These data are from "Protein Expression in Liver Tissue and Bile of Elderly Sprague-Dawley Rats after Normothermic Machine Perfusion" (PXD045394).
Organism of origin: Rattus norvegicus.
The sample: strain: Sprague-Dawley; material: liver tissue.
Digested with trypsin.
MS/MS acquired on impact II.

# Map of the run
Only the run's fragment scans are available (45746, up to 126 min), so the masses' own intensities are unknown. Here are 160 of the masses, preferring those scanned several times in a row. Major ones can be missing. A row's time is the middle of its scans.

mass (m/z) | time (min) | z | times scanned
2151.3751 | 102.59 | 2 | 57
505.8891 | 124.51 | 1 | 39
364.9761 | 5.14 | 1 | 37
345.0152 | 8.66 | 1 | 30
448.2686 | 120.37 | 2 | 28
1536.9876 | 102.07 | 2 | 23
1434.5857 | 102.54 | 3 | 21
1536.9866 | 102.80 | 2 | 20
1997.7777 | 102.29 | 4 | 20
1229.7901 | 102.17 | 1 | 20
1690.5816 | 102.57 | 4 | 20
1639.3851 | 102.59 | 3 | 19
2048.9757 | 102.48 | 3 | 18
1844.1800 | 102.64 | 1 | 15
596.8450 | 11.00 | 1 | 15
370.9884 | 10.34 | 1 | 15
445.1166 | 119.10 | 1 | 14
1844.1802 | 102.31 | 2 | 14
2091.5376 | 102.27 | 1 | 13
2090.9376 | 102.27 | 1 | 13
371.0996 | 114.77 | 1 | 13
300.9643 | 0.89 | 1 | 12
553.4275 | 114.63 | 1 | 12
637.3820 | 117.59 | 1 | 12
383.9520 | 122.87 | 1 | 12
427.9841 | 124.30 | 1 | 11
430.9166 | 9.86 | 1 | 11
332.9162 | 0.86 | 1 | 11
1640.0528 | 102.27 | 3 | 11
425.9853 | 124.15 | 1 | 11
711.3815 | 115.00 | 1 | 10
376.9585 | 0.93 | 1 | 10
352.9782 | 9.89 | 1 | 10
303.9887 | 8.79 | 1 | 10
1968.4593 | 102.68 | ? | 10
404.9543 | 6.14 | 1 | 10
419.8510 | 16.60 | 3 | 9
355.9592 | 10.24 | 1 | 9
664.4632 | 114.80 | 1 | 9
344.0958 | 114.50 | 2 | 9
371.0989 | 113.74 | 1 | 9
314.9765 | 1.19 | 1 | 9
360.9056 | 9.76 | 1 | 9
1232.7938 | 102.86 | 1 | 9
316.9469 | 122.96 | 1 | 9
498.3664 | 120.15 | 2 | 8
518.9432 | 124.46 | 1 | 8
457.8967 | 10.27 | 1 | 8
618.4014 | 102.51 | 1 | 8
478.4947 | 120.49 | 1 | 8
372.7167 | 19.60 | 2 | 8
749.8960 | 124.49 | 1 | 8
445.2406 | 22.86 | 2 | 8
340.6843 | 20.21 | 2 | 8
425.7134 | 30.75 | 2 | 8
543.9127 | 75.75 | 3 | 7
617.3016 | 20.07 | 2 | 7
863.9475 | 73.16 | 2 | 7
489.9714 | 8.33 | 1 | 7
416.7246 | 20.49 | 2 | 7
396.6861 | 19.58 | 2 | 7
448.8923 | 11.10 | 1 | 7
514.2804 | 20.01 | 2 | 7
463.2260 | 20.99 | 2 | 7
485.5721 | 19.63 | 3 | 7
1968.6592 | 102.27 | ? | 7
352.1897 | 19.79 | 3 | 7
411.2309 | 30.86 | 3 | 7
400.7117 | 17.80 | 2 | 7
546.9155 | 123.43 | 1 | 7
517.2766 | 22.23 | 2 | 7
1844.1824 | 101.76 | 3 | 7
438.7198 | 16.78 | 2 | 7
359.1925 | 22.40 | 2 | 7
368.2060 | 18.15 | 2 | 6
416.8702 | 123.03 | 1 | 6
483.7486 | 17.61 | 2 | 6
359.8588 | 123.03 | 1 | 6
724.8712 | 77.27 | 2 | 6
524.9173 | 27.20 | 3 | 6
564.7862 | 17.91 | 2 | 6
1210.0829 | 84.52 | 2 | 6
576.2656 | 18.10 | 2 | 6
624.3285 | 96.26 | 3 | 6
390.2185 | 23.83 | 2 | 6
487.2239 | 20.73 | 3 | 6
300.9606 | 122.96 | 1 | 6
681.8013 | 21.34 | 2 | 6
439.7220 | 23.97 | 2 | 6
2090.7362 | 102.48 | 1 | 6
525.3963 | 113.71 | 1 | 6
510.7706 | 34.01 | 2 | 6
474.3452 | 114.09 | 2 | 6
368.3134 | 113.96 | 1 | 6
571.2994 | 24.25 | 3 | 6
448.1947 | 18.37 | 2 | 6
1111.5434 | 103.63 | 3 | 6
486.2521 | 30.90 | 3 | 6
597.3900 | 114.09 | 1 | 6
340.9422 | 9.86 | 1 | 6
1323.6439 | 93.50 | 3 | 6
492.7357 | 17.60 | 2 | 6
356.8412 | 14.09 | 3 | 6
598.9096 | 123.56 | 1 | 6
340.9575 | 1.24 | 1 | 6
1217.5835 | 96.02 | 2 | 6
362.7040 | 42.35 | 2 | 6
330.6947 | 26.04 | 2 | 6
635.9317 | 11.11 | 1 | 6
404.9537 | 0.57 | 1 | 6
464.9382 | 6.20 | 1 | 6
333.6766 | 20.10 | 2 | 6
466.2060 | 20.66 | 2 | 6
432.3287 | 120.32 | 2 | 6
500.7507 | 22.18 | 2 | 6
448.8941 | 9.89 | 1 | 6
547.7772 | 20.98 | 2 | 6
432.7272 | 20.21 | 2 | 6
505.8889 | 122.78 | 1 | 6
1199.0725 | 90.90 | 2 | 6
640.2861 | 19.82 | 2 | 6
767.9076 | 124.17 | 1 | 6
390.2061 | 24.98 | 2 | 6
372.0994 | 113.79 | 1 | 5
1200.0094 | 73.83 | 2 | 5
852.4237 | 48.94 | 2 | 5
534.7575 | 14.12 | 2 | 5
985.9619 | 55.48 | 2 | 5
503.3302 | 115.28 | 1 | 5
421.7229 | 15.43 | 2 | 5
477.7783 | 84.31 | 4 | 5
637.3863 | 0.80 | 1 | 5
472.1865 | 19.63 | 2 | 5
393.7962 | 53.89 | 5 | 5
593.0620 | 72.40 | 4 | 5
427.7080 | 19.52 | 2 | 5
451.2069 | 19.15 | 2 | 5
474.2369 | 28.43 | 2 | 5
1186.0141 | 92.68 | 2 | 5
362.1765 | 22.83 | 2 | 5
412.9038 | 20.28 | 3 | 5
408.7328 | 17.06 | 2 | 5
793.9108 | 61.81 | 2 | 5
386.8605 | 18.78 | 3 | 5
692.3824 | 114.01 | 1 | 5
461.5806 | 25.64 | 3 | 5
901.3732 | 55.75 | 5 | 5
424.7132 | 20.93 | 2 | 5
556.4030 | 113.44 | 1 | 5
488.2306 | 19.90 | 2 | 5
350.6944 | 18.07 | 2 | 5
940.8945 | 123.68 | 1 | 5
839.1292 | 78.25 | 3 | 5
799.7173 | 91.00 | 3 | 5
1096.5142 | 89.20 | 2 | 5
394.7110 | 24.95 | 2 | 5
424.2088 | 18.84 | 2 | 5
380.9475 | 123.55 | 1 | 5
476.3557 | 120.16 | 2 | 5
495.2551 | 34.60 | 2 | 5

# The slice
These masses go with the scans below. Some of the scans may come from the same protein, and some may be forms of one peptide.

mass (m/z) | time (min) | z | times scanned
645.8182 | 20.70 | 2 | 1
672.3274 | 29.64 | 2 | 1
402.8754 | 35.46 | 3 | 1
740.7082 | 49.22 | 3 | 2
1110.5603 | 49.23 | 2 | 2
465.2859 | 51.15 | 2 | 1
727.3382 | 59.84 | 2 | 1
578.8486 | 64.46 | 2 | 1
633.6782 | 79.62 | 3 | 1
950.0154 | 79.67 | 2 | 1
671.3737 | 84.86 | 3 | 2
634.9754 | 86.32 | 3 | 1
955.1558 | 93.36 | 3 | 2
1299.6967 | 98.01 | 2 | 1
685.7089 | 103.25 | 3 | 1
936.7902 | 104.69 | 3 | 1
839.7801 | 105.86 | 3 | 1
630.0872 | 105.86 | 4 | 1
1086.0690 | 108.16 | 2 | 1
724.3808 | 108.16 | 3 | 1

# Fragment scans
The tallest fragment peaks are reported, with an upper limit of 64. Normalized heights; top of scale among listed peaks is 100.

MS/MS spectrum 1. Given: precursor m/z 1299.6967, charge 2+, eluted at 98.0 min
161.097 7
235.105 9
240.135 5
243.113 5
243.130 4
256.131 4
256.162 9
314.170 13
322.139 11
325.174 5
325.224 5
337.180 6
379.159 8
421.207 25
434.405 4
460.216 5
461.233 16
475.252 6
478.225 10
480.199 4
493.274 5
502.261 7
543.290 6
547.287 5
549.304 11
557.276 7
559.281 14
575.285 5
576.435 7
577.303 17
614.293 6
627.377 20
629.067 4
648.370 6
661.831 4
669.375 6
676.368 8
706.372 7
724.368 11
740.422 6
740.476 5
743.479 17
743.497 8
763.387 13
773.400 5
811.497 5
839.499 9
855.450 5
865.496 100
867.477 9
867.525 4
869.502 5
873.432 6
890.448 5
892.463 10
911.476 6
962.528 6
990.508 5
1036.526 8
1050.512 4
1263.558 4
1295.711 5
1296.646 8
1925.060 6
Likeliest peptide: SYAVVGVPPDIMGIGPAYAIPAALQK
P(correct): 90%
Source protein: 3-ketoacyl-CoA thiolase A, peroxisomal (Acaa1a, P21775) (or a close relative)
Fragment assignments: internal-PAA at 240.135, b3 at 322.139, b4 at 421.207, b5-18 at 502.261, a6 at 549.304, b6-18 at 559.281, b6 at 577.303, y6 at 627.377, y13-17^2+ at 648.370, b7 at 676.368, y7 at 740.476, y8 at 811.497, y13-17 at 1295.711

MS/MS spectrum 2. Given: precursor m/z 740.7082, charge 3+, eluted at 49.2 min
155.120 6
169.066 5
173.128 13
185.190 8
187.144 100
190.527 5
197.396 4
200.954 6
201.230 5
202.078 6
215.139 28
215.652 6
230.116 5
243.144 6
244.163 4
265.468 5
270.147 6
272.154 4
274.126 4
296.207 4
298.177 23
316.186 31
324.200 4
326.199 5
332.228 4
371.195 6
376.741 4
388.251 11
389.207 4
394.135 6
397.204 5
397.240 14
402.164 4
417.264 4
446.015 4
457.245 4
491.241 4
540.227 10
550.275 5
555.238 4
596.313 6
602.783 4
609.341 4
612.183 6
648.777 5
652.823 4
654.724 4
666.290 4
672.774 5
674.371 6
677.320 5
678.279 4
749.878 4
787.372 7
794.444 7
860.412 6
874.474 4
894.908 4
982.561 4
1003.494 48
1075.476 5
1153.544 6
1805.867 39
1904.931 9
Likeliest peptide: TITVSQDEGVRPSTTMEGLAK
P(correct): 60%
Source protein: 3-ketoacyl-CoA thiolase A, peroxisomal (Acaa1a, P21775) (or a close relative), if the peptide is right
Fragment assignments: a2 at 187.144, b2 at 215.139, b3-18 at 298.177, b3 at 316.186, y4 at 388.251, b4-18 at 397.240, y15-17^2+ at 787.372, y19^2+ at 1003.494, y17 at 1805.867, y18 at 1904.931

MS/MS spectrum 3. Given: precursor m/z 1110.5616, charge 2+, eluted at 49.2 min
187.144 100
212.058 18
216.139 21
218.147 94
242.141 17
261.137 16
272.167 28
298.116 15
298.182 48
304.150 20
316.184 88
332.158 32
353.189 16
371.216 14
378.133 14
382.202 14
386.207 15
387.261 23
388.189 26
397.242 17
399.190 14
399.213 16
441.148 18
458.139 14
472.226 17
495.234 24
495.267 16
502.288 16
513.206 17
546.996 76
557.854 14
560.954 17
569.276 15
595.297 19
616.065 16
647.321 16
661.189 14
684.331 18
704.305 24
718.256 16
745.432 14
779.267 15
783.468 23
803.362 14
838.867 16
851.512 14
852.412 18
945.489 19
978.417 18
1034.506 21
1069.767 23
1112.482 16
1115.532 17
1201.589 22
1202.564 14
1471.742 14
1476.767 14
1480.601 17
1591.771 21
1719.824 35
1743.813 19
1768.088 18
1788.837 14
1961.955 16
Likeliest peptide: TITVSQDEGVRPSTTMEGLAK
P(correct): 90%
Source protein: 3-ketoacyl-CoA thiolase A, peroxisomal (Acaa1a, P21775) (or a close relative)
Fragment assignments: a2 at 187.144, y2 at 218.147, b3-18 at 298.182, b3 at 316.184, b4-18 at 397.242, b5 at 502.288, b16^2+ at 852.412, y10 at 1034.506, b14 at 1471.742, y17-17 at 1788.837

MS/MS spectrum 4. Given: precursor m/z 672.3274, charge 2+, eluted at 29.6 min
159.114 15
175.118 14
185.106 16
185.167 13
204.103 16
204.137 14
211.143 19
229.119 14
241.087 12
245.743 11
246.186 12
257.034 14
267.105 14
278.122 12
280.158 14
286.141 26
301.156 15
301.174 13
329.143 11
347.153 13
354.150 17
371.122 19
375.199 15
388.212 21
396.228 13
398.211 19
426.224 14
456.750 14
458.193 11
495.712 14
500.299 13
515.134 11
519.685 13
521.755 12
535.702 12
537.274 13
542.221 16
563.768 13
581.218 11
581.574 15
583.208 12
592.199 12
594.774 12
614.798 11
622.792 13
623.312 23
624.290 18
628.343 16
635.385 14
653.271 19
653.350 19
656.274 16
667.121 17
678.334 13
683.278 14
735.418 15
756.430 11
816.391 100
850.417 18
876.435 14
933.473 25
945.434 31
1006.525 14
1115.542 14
Likeliest peptide: VEGIEGSPAEEAR
P(correct): 90%
Source protein: Lipopolysaccharide-responsive and beige-like anchor protein (Lrba, A0A0G2JYR4)
Fragment assignments: y1 at 175.118, b2 at 229.119, b3 at 286.141, y3 at 375.199, y12^2+ at 622.792, y8 at 816.391, y9 at 945.434, y11 at 1115.542

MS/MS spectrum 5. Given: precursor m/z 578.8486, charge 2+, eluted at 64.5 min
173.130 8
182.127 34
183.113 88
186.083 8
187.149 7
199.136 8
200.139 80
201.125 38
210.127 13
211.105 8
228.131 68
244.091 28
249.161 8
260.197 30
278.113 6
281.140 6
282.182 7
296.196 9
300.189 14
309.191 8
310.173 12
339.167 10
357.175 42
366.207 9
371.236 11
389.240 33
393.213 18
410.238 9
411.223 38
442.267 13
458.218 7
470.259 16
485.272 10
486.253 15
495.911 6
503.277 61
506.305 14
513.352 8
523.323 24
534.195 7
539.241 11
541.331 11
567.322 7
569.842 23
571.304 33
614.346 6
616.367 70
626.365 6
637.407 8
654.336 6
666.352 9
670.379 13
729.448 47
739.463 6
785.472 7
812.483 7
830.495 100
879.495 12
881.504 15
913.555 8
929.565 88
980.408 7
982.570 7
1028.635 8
Likeliest peptide: QVVTLLNELK
P(correct): 99%
Source protein: 3-ketoacyl-CoA thiolase A, peroxisomal (Acaa1a, P21775) (or a close relative)
Fragment assignments: internal-VT-18 at 183.113, a2 at 200.139, internal-VT at 201.125, b2-18 at 210.127, b2-17 at 211.105, b2 at 228.131, internal-NE at 244.091, y2 at 260.197, internal-VVT-18 at 282.182, internal-VVT at 300.189, b3-18 at 309.191, b3-17 at 310.173, internal-LNE-18 at 339.167, internal-LNE at 357.175, y3-18 at 371.236, y3 at 389.240, b4-18 at 410.238, b4-17 at 411.223, internal-TLLN at 442.267, internal-LLNE at 470.259, y4-18 at 485.272, y4-17 at 486.253, y4 at 503.277, y9-17^2+ at 506.305, b5-18 at 523.323, b5 at 541.331, prec-18^2+ at 569.842, y5 at 616.367, y6 at 729.448, y7-18 at 812.483, y7 at 830.495, b8-18 at 879.495, y8 at 929.565, y9 at 1028.635

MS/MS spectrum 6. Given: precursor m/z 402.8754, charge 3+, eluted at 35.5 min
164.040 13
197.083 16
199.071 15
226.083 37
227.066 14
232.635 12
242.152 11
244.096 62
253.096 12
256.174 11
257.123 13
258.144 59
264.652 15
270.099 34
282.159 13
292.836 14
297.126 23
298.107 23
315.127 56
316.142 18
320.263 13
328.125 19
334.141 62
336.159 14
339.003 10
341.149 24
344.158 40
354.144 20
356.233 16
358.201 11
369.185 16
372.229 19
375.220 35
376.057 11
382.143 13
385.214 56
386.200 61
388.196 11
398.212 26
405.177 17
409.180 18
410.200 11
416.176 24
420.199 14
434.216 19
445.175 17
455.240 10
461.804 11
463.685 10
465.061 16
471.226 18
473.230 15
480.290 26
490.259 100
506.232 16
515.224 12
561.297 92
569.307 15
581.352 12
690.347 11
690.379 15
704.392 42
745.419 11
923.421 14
Likeliest peptide: QDAFALASQQK
P(correct): 99%
Source protein: 3-ketoacyl-CoA thiolase A, peroxisomal (Acaa1a, P21775) (or a close relative)
Fragment assignments: b2-18 at 226.083, b2-17 at 227.066, b2 at 244.096, y2-17 at 258.144, b3-17 at 298.107, b3 at 315.127, internal-DAF at 334.141, y3-17 at 386.200, internal-DAFA at 405.177, b4-17 at 445.175, y4-17 at 473.230, y4 at 490.259, b5-18 at 515.224, y5 at 561.297, y7 at 745.419

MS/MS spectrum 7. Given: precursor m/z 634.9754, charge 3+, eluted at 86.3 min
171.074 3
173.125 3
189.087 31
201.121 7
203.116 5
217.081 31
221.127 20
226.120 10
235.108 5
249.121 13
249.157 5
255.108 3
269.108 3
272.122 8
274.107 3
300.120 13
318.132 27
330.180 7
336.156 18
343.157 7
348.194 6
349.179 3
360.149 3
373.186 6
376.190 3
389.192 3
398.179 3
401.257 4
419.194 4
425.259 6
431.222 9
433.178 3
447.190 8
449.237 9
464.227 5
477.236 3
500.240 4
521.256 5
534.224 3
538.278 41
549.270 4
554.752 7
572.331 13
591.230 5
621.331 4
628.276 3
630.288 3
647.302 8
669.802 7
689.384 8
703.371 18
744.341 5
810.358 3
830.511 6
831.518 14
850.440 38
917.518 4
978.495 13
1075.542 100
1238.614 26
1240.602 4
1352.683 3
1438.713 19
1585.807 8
Likeliest peptide: SETFSLYPQFMFHLR
P(correct): 99%
Source protein: Protein transport protein SEC23 (Sec23a, F7F6X6)
Fragment assignments: a2 at 189.087, b2 at 217.081, internal-TF-28 at 221.127, internal-PQ at 226.120, internal-FS at 235.108, internal-TF at 249.121, b3-18 at 300.120, b3 at 318.132, internal-FSL-18 at 330.180, internal-TFS at 336.156, internal-FSL at 348.194, internal-PQF at 373.186, y3 at 425.259, b4-18 at 447.190, internal-TFSL at 449.237, b5-18 at 534.224, y8^2+ at 538.278, y4 at 572.331, b6-18 at 647.302, y5 at 703.371, b7-18 at 810.358, y6 at 850.440, y7 at 978.495, y8 at 1075.542, y9 at 1238.614, y11 at 1438.713, y12 at 1585.807

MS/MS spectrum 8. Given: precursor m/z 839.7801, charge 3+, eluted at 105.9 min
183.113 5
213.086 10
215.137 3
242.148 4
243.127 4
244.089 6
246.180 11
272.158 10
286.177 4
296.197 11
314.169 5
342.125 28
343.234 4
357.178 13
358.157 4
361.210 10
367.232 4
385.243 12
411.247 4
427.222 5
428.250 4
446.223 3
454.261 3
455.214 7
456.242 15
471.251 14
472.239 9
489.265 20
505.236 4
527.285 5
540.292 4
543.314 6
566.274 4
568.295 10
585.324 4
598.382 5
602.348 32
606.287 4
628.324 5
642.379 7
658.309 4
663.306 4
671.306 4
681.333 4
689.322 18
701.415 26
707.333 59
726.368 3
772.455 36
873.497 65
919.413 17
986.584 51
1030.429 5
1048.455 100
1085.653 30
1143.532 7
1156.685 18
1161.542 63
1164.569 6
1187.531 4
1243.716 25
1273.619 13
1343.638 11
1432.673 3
Likeliest peptide: GGFKDTTPDELLSAVLTAVLQDVK
P(correct): 99%
Source protein: 3-ketoacyl-CoA thiolase A, peroxisomal (Acaa1a, P21775) (or a close relative)
Fragment assignments: internal-PD at 213.086, internal-LT at 215.137, internal-LQ at 242.148, y2 at 246.180, internal-LSA at 272.158, internal-LTA at 286.177, internal-LQD at 357.178, internal-DEL at 358.157, y3 at 361.210, internal-LLSA at 385.243, y8-18^2+ at 428.250, internal-KDTT at 446.223, internal-PDEL at 455.214, internal-VLQD at 456.242, y4-18 at 471.251, y4-17 at 472.239, y4 at 489.265, b5 at 505.236, internal-PDELL at 568.295, y5-17 at 585.324, y5 at 602.348, b6 at 606.287, b13^2+ at 681.333, b7-18 at 689.322, y6 at 701.415, b7 at 707.333, y7 at 772.455, y8 at 873.497, b9 at 919.413, y9 at 986.584, b10-18 at 1030.429, b10 at 1048.455, y10 at 1085.653, b11-18 at 1143.532, y11 at 1156.685, b11 at 1161.542, y12 at 1243.716, b13-18 at 1343.638, b14 at 1432.673

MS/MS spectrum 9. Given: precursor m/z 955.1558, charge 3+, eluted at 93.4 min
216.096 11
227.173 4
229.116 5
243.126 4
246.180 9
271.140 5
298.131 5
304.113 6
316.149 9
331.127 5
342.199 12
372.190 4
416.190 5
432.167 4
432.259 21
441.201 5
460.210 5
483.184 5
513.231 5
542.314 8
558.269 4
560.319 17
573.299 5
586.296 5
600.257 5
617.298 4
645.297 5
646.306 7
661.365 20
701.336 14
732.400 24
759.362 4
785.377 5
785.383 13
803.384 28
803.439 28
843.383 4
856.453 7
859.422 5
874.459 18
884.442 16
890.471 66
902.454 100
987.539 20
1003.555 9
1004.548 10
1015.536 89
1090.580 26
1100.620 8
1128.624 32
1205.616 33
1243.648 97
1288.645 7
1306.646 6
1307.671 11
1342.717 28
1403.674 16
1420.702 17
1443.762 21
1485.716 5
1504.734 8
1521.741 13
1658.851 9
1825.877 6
Likeliest peptide: TSDRLETVILDVTNTDSISAATQWVK
P(correct): 99%
Source protein: 17-beta-hydroxysteroid dehydrogenase type 6 (Hsd17b6, O54753)
Fragment assignments: internal-TN at 216.096, internal-IL at 227.173, internal-LD at 229.116, y2 at 246.180, b3 at 304.113, internal-DVT at 316.149, internal-ILD at 342.199, internal-TQW at 416.190, y3 at 432.259, b4 at 460.210, y4 at 560.319, b5 at 573.299, y5 at 661.365, y6 at 732.400, b7-18 at 785.377, b7 at 803.384, y7 at 803.439, y16-18^2+ at 859.422, a8 at 874.459, b8-18 at 884.442, y8 at 890.471, b8 at 902.454, a9 at 987.539, y9 at 1003.555, b9 at 1015.536, y10 at 1090.580, a10 at 1100.620, b10 at 1128.624, y11 at 1205.616, b11 at 1243.648, y12-18 at 1288.645, b12 at 1342.717, y13-17 at 1403.674, y13 at 1420.702, b13 at 1443.762, y14-17 at 1504.734, y14 at 1521.741, b15 at 1658.851

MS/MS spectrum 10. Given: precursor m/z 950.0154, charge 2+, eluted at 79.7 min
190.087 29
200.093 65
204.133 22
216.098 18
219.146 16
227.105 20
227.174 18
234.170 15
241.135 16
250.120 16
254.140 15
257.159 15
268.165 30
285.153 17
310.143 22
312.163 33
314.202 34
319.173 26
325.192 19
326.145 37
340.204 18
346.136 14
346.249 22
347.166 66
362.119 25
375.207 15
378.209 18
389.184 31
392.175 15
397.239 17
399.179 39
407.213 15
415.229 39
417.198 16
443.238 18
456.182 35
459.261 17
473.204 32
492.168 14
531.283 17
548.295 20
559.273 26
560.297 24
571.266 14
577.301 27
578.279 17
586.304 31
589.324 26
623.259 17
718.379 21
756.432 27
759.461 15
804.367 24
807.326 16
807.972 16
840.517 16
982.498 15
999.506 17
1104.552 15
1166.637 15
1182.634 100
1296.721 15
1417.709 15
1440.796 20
Likeliest peptide: AQFLSGIPETVPLSAVNR
P(correct): 30%
Source protein: 3-ketoacyl-CoA thiolase A, peroxisomal (Acaa1a, P21775) (or a close relative), if the peptide is right
Fragment assignments: a3 at 319.173, b3 at 347.166, y4 at 459.261, b6-18 at 586.304, y7 at 756.432, y11 at 1182.634

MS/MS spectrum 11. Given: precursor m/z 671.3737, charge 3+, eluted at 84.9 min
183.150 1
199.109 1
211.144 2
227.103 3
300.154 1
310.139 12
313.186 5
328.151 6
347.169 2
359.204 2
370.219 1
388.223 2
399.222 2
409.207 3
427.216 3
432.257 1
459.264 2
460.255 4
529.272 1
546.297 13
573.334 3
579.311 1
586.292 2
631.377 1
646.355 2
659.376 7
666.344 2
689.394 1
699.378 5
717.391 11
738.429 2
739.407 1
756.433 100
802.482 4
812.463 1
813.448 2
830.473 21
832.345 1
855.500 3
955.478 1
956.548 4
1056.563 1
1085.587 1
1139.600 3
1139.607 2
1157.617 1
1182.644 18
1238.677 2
Likeliest peptide: IAQFLSGIPETVPLSAVNR
P(correct): 99%
Source protein: 3-ketoacyl-CoA thiolase A, peroxisomal (Acaa1a, P21775) (or a close relative)
Fragment assignments: internal-IP-28 at 183.150, internal-IP at 211.144, internal-PE at 227.103, internal-PET-18 at 310.139, b3 at 313.186, internal-PET at 328.151, internal-AQF at 347.169, y3-18 at 370.219, internal-PETV at 427.216, a4 at 432.257, y4 at 459.264, b4 at 460.255, y5-17 at 529.272, y5 at 546.297, b5 at 573.334, y6 at 659.376, a7 at 689.394, b7-18 at 699.378, b7 at 717.391, y7-18 at 738.429, y7-17 at 739.407, y7 at 756.433, a8 at 802.482, b8-18 at 812.463, b8-17 at 813.448, b8 at 830.473, y8 at 855.500, y9 at 956.548, b10 at 1056.563, y10 at 1085.587, b11-18 at 1139.607, b11 at 1157.617, y11 at 1182.644, b12-18 at 1238.677

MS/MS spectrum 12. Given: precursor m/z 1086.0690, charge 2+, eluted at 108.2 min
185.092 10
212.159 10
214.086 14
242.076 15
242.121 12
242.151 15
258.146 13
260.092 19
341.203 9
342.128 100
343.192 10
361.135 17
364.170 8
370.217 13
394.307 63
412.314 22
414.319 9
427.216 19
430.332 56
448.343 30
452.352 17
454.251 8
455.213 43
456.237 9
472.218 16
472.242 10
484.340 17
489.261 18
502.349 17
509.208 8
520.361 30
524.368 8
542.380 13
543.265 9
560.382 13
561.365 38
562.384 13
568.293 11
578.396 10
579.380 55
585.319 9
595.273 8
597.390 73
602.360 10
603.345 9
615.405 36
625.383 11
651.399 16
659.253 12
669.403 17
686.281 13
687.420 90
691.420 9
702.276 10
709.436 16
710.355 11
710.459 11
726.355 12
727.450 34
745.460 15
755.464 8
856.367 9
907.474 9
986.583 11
Likeliest peptide: [Carbamyl]-DTTPDELLSAVLTAVLQDVK
P(correct): 30%
Source protein: 3-ketoacyl-CoA thiolase A, peroxisomal (Acaa1a, P21775) (or a close relative), if the peptide is right
Fragment assignments: b2-18 at 242.076, b2 at 260.092, y3-18 at 343.192, b3 at 361.135, y4-17 at 472.242, y4 at 489.261, y5-17 at 585.319, y5 at 602.360, y9 at 986.583

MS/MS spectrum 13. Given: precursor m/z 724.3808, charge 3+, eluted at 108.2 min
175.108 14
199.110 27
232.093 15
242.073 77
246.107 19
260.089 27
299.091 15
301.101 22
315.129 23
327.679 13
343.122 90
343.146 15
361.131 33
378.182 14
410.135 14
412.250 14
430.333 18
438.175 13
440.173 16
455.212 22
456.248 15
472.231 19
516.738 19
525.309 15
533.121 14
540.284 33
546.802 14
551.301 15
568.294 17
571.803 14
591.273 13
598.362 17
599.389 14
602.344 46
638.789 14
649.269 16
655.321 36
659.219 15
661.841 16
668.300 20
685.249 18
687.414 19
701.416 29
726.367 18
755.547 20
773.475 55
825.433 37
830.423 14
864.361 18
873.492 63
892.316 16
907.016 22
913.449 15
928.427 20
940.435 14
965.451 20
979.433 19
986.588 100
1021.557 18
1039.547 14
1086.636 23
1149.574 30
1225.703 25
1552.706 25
Likeliest peptide: [Carbamyl]-DTTPDELLSAVLTAVLQDVK
P(correct): 40%
Source protein: 3-ketoacyl-CoA thiolase A, peroxisomal (Acaa1a, P21775) (or a close relative), if the peptide is right
Fragment assignments: a2 at 232.093, b2-18 at 242.073, b2 at 260.089, b3-18 at 343.122, b3 at 361.131, b4-18 at 440.173, internal-PDEL at 455.212, y4-17 at 472.231, internal-PDELL at 568.294, y5 at 602.344, y6 at 701.416, y8 at 873.492, b8 at 928.427, y9 at 986.588, y12-18 at 1225.703

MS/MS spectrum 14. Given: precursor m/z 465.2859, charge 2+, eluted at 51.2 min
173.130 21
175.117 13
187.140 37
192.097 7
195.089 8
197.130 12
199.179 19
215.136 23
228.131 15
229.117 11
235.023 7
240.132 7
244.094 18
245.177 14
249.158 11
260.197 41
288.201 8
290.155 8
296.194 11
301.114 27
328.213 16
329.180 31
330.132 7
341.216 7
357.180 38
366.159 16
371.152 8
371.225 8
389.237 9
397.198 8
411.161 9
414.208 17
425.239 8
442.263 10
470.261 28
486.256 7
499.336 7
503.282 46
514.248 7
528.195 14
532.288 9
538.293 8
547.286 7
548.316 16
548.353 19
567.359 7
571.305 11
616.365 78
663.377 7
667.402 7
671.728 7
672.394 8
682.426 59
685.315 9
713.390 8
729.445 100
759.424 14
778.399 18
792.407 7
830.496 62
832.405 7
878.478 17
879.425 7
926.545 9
Compared with scan 5, the neutral mass is about 227.13 Da lighter. Shared peaks include scan 5's y2, y3, y4, y5, y6 and y7.
Likeliest peptide: VTLLNELK
P(correct): 99%
Source protein: 3-ketoacyl-CoA thiolase A, peroxisomal (Acaa1a, P21775) (or a close relative)
Fragment assignments: a2 at 173.130, y2 at 260.197, b3-18 at 296.194, internal-LLN at 341.216, y3-18 at 371.225, y3 at 389.237, internal-TLLN at 442.263, internal-LLNE at 470.261, y4-17 at 486.256, y4 at 503.282, y5 at 616.365, y6 at 729.445, y7 at 830.496

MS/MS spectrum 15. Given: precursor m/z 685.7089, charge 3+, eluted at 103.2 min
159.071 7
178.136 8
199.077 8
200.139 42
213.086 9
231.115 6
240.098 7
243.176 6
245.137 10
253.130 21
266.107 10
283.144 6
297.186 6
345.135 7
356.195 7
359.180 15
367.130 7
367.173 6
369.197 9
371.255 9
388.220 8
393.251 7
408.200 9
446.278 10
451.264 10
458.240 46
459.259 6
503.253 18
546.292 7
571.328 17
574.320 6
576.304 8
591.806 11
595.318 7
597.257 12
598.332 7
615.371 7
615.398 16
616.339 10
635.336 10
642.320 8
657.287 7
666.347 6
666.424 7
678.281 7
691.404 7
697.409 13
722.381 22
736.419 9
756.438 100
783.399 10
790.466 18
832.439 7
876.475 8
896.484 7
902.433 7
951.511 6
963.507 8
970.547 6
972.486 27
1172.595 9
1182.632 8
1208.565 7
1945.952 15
Likeliest peptide: [Carbamyl]-IAQFLSGIPETVPLSAVNR
P(correct): 35%
Source protein: 3-ketoacyl-CoA thiolase A, peroxisomal (Acaa1a, P21775) (or a close relative), if the peptide is right
Fragment assignments: a2 at 200.139, b3 at 356.195, y3 at 388.220, y4 at 459.259, b4 at 503.253, y5 at 546.292, b5-18 at 598.332, b5 at 616.339, y7 at 756.438, b9 at 970.547, y11 at 1182.632

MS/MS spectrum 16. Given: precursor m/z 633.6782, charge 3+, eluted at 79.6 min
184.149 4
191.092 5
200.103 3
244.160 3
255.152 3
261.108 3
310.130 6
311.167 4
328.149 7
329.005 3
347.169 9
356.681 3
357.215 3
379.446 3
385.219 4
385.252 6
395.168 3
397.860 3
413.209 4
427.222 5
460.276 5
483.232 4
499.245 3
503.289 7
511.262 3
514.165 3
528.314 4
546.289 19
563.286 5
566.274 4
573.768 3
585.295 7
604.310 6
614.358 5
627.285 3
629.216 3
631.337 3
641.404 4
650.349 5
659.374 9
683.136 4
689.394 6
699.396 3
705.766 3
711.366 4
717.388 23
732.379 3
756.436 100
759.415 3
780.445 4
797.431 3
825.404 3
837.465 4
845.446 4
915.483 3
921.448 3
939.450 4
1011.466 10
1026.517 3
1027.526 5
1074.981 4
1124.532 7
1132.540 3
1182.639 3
Compared with scan 11, this peptide measures about 113.09 Da lighter. The peaks in common include scan 11's y5, y6, y7 and y11. Moved by the same mass: scan 11's b3 to 200.103 (b2 here), b4 to 347.169 (b3 here), b7 to 604.310 (b6 here), b8 to 717.388 (b7 here).
Likeliest peptide: AQFLSGIPETVPLSAVNR
P(correct): 90%
Source protein: 3-ketoacyl-CoA thiolase A, peroxisomal (Acaa1a, P21775) (or a close relative)
Fragment assignments: b2 at 200.103, internal-PET at 328.149, b3 at 347.169, y5 at 546.289, b6 at 604.310, y6 at 659.374, a7 at 689.394, b7-18 at 699.396, b7 at 717.388, y7 at 756.436, b8-17 at 797.431, b10-18 at 1026.517, b10-17 at 1027.526, y11 at 1182.639

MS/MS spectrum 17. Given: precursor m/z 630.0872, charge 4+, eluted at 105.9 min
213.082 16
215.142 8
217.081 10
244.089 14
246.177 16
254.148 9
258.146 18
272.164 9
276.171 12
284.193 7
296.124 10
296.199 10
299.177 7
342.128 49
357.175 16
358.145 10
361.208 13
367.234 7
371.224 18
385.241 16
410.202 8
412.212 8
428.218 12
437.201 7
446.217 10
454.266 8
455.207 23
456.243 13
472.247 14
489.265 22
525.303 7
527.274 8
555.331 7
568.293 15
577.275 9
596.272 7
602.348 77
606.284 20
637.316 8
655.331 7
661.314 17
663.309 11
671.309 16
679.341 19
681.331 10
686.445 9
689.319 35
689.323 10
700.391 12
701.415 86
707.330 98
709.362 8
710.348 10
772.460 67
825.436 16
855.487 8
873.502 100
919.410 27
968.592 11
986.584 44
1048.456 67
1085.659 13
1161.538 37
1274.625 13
Same neutral mass as scan 8, at another charge and at about the same time. Recurring here: that scan's y3, y4, y5, y6, y7, y8, y9 and y10.
Likeliest peptide: GGFKDTTPDELLSAVLTAVLQDVK
P(correct): 99%
Source protein: 3-ketoacyl-CoA thiolase A, peroxisomal (Acaa1a, P21775) (or a close relative)
Fragment assignments: internal-DT at 217.081, y2 at 246.177, internal-SAV at 258.146, internal-FK at 276.171, internal-PDE at 342.128, internal-LQD at 357.175, y3 at 361.208, internal-LSAV at 371.224, internal-LLSA at 385.241, internal-VLQD at 456.243, y4 at 489.265, internal-PDELL at 568.293, y5 at 602.348, b6 at 606.284, internal-PDELLS at 655.331, a7 at 679.341, b13^2+ at 681.331, b7-18 at 689.323, y6 at 701.415, b7 at 707.330, y7 at 772.460, y8-18 at 855.487, y8 at 873.502, b9 at 919.410, y9 at 986.584, b10 at 1048.456, y10 at 1085.659, b11 at 1161.538, b12 at 1274.625

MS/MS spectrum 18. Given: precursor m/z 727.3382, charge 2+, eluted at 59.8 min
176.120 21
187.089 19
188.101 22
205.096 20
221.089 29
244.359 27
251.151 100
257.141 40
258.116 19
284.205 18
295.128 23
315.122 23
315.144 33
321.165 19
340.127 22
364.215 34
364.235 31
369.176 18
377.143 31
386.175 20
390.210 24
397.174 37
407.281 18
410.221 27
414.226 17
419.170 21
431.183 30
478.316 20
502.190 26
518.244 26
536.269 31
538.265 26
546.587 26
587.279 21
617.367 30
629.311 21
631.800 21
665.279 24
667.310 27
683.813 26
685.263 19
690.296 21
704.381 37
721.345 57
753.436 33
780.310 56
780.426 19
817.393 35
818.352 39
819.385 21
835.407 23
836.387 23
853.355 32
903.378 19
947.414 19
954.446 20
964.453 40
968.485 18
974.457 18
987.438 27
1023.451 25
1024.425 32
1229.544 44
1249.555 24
Likeliest peptide: DFNLFGQNQNTR
P(correct): 90%
Source protein: DnaJ homolog subfamily B member 9 (Dnajb9, P97554)
Fragment assignments: b3 at 377.143, y3 at 390.210, y7 at 817.393, y8-17 at 947.414, y8 at 964.453

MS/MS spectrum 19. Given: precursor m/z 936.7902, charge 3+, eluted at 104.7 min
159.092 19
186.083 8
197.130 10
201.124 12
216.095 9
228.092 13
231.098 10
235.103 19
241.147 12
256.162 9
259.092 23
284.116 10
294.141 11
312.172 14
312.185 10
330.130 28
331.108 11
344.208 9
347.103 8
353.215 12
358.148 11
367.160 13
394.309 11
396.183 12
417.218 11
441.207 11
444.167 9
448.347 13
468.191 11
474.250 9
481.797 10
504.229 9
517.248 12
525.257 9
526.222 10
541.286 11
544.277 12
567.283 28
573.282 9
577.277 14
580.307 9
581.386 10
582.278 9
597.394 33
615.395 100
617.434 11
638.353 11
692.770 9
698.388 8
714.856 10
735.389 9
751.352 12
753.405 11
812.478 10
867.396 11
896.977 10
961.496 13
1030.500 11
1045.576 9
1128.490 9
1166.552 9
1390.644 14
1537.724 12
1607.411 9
Likeliest peptide: EEAMPAALMTLLFSNIDPIYEFHR
P(correct): 60%
Source protein: FERM, ARHGEF and pleckstrin domain-containing protein 2 (Farp2, D3ZFK8), if the peptide is right
Fragment assignments: a2 at 231.098, b2 at 259.092, b3 at 330.130, y5 at 751.352, y7 at 961.496

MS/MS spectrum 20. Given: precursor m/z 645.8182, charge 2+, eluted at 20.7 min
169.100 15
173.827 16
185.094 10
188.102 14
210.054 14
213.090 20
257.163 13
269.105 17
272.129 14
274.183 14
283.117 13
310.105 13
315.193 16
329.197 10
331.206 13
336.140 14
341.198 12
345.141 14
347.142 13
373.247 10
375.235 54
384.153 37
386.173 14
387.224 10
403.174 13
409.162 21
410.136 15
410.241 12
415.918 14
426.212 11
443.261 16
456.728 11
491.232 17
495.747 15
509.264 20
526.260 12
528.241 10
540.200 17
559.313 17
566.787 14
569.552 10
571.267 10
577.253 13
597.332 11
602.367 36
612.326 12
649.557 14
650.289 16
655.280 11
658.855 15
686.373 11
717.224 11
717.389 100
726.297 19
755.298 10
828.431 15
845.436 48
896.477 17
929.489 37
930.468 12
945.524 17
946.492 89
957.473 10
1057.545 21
Likeliest peptide: ESQTQDNITVR
P(correct): 99%
Source protein: Regulator of nonsense transcripts 1 (Upf1, A0A0U1RS25)
Fragment assignments: y2-17 at 257.163, y2 at 274.183, b3 at 345.141, y3 at 375.235, y5 at 602.367, y6 at 717.389, y7-17 at 828.431, y7 at 845.436, y8 at 946.492

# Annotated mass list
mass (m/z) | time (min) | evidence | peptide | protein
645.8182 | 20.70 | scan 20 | ESQTQDNITVR | Upf1
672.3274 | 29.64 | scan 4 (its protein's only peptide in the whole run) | VEGIEGSPAEEAR | Lrba (rests on one peptide)
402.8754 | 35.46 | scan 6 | QDAFALASQQK | Acaa1a (or a close relative)
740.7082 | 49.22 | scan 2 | TITVSQDEGVRPSTTMEGLAK (uncertain) | Acaa1a (or a close relative), if the peptide is right
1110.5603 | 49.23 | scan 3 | TITVSQDEGVRPSTTMEGLAK | Acaa1a (or a close relative)
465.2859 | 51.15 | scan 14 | VTLLNELK | Acaa1a (or a close relative)
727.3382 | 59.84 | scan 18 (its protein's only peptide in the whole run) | DFNLFGQNQNTR | Dnajb9 (rests on one peptide)
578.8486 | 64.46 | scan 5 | QVVTLLNELK | Acaa1a (or a close relative)
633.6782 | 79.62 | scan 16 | AQFLSGIPETVPLSAVNR | Acaa1a (or a close relative)
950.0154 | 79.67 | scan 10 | AQFLSGIPETVPLSAVNR (only a guess) | Acaa1a (or a close relative), if the peptide is right
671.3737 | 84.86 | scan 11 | IAQFLSGIPETVPLSAVNR | Acaa1a (or a close relative)
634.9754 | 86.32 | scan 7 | SETFSLYPQFMFHLR | Sec23a
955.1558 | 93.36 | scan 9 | TSDRLETVILDVTNTDSISAATQWVK | Hsd17b6
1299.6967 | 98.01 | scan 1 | SYAVVGVPPDIMGIGPAYAIPAALQK | Acaa1a (or a close relative)
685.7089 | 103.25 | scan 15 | [Carbamyl]-IAQFLSGIPETVPLSAVNR (only a guess) | Acaa1a (or a close relative), if the peptide is right
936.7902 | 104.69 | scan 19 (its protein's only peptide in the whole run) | EEAMPAALMTLLFSNIDPIYEFHR (uncertain) | Farp2, if the peptide is right (rests on one peptide)
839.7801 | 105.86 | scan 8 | GGFKDTTPDELLSAVLTAVLQDVK | Acaa1a (or a close relative)
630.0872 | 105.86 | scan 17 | GGFKDTTPDELLSAVLTAVLQDVK | Acaa1a (or a close relative)
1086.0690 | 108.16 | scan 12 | [Carbamyl]-DTTPDELLSAVLTAVLQDVK (only a guess) | Acaa1a (or a close relative), if the peptide is right
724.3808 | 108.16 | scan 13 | [Carbamyl]-DTTPDELLSAVLTAVLQDVK (only a guess) | Acaa1a (or a close relative), if the peptide is right

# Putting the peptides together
- Scans 1, 3, 5, 6, 8, 11, 14, 16 and 17: 8 peptides of 3-ketoacyl-CoA thiolase A, peroxisomal (Acaa1a, P21775). These scans cover residues 64-87, 113-131, 209-219, 249-269, 316-341 and 396-405 of its 434 residues. Each could also come from a close relative. Scans 2, 10, 12, 13 and 15 may belong here too.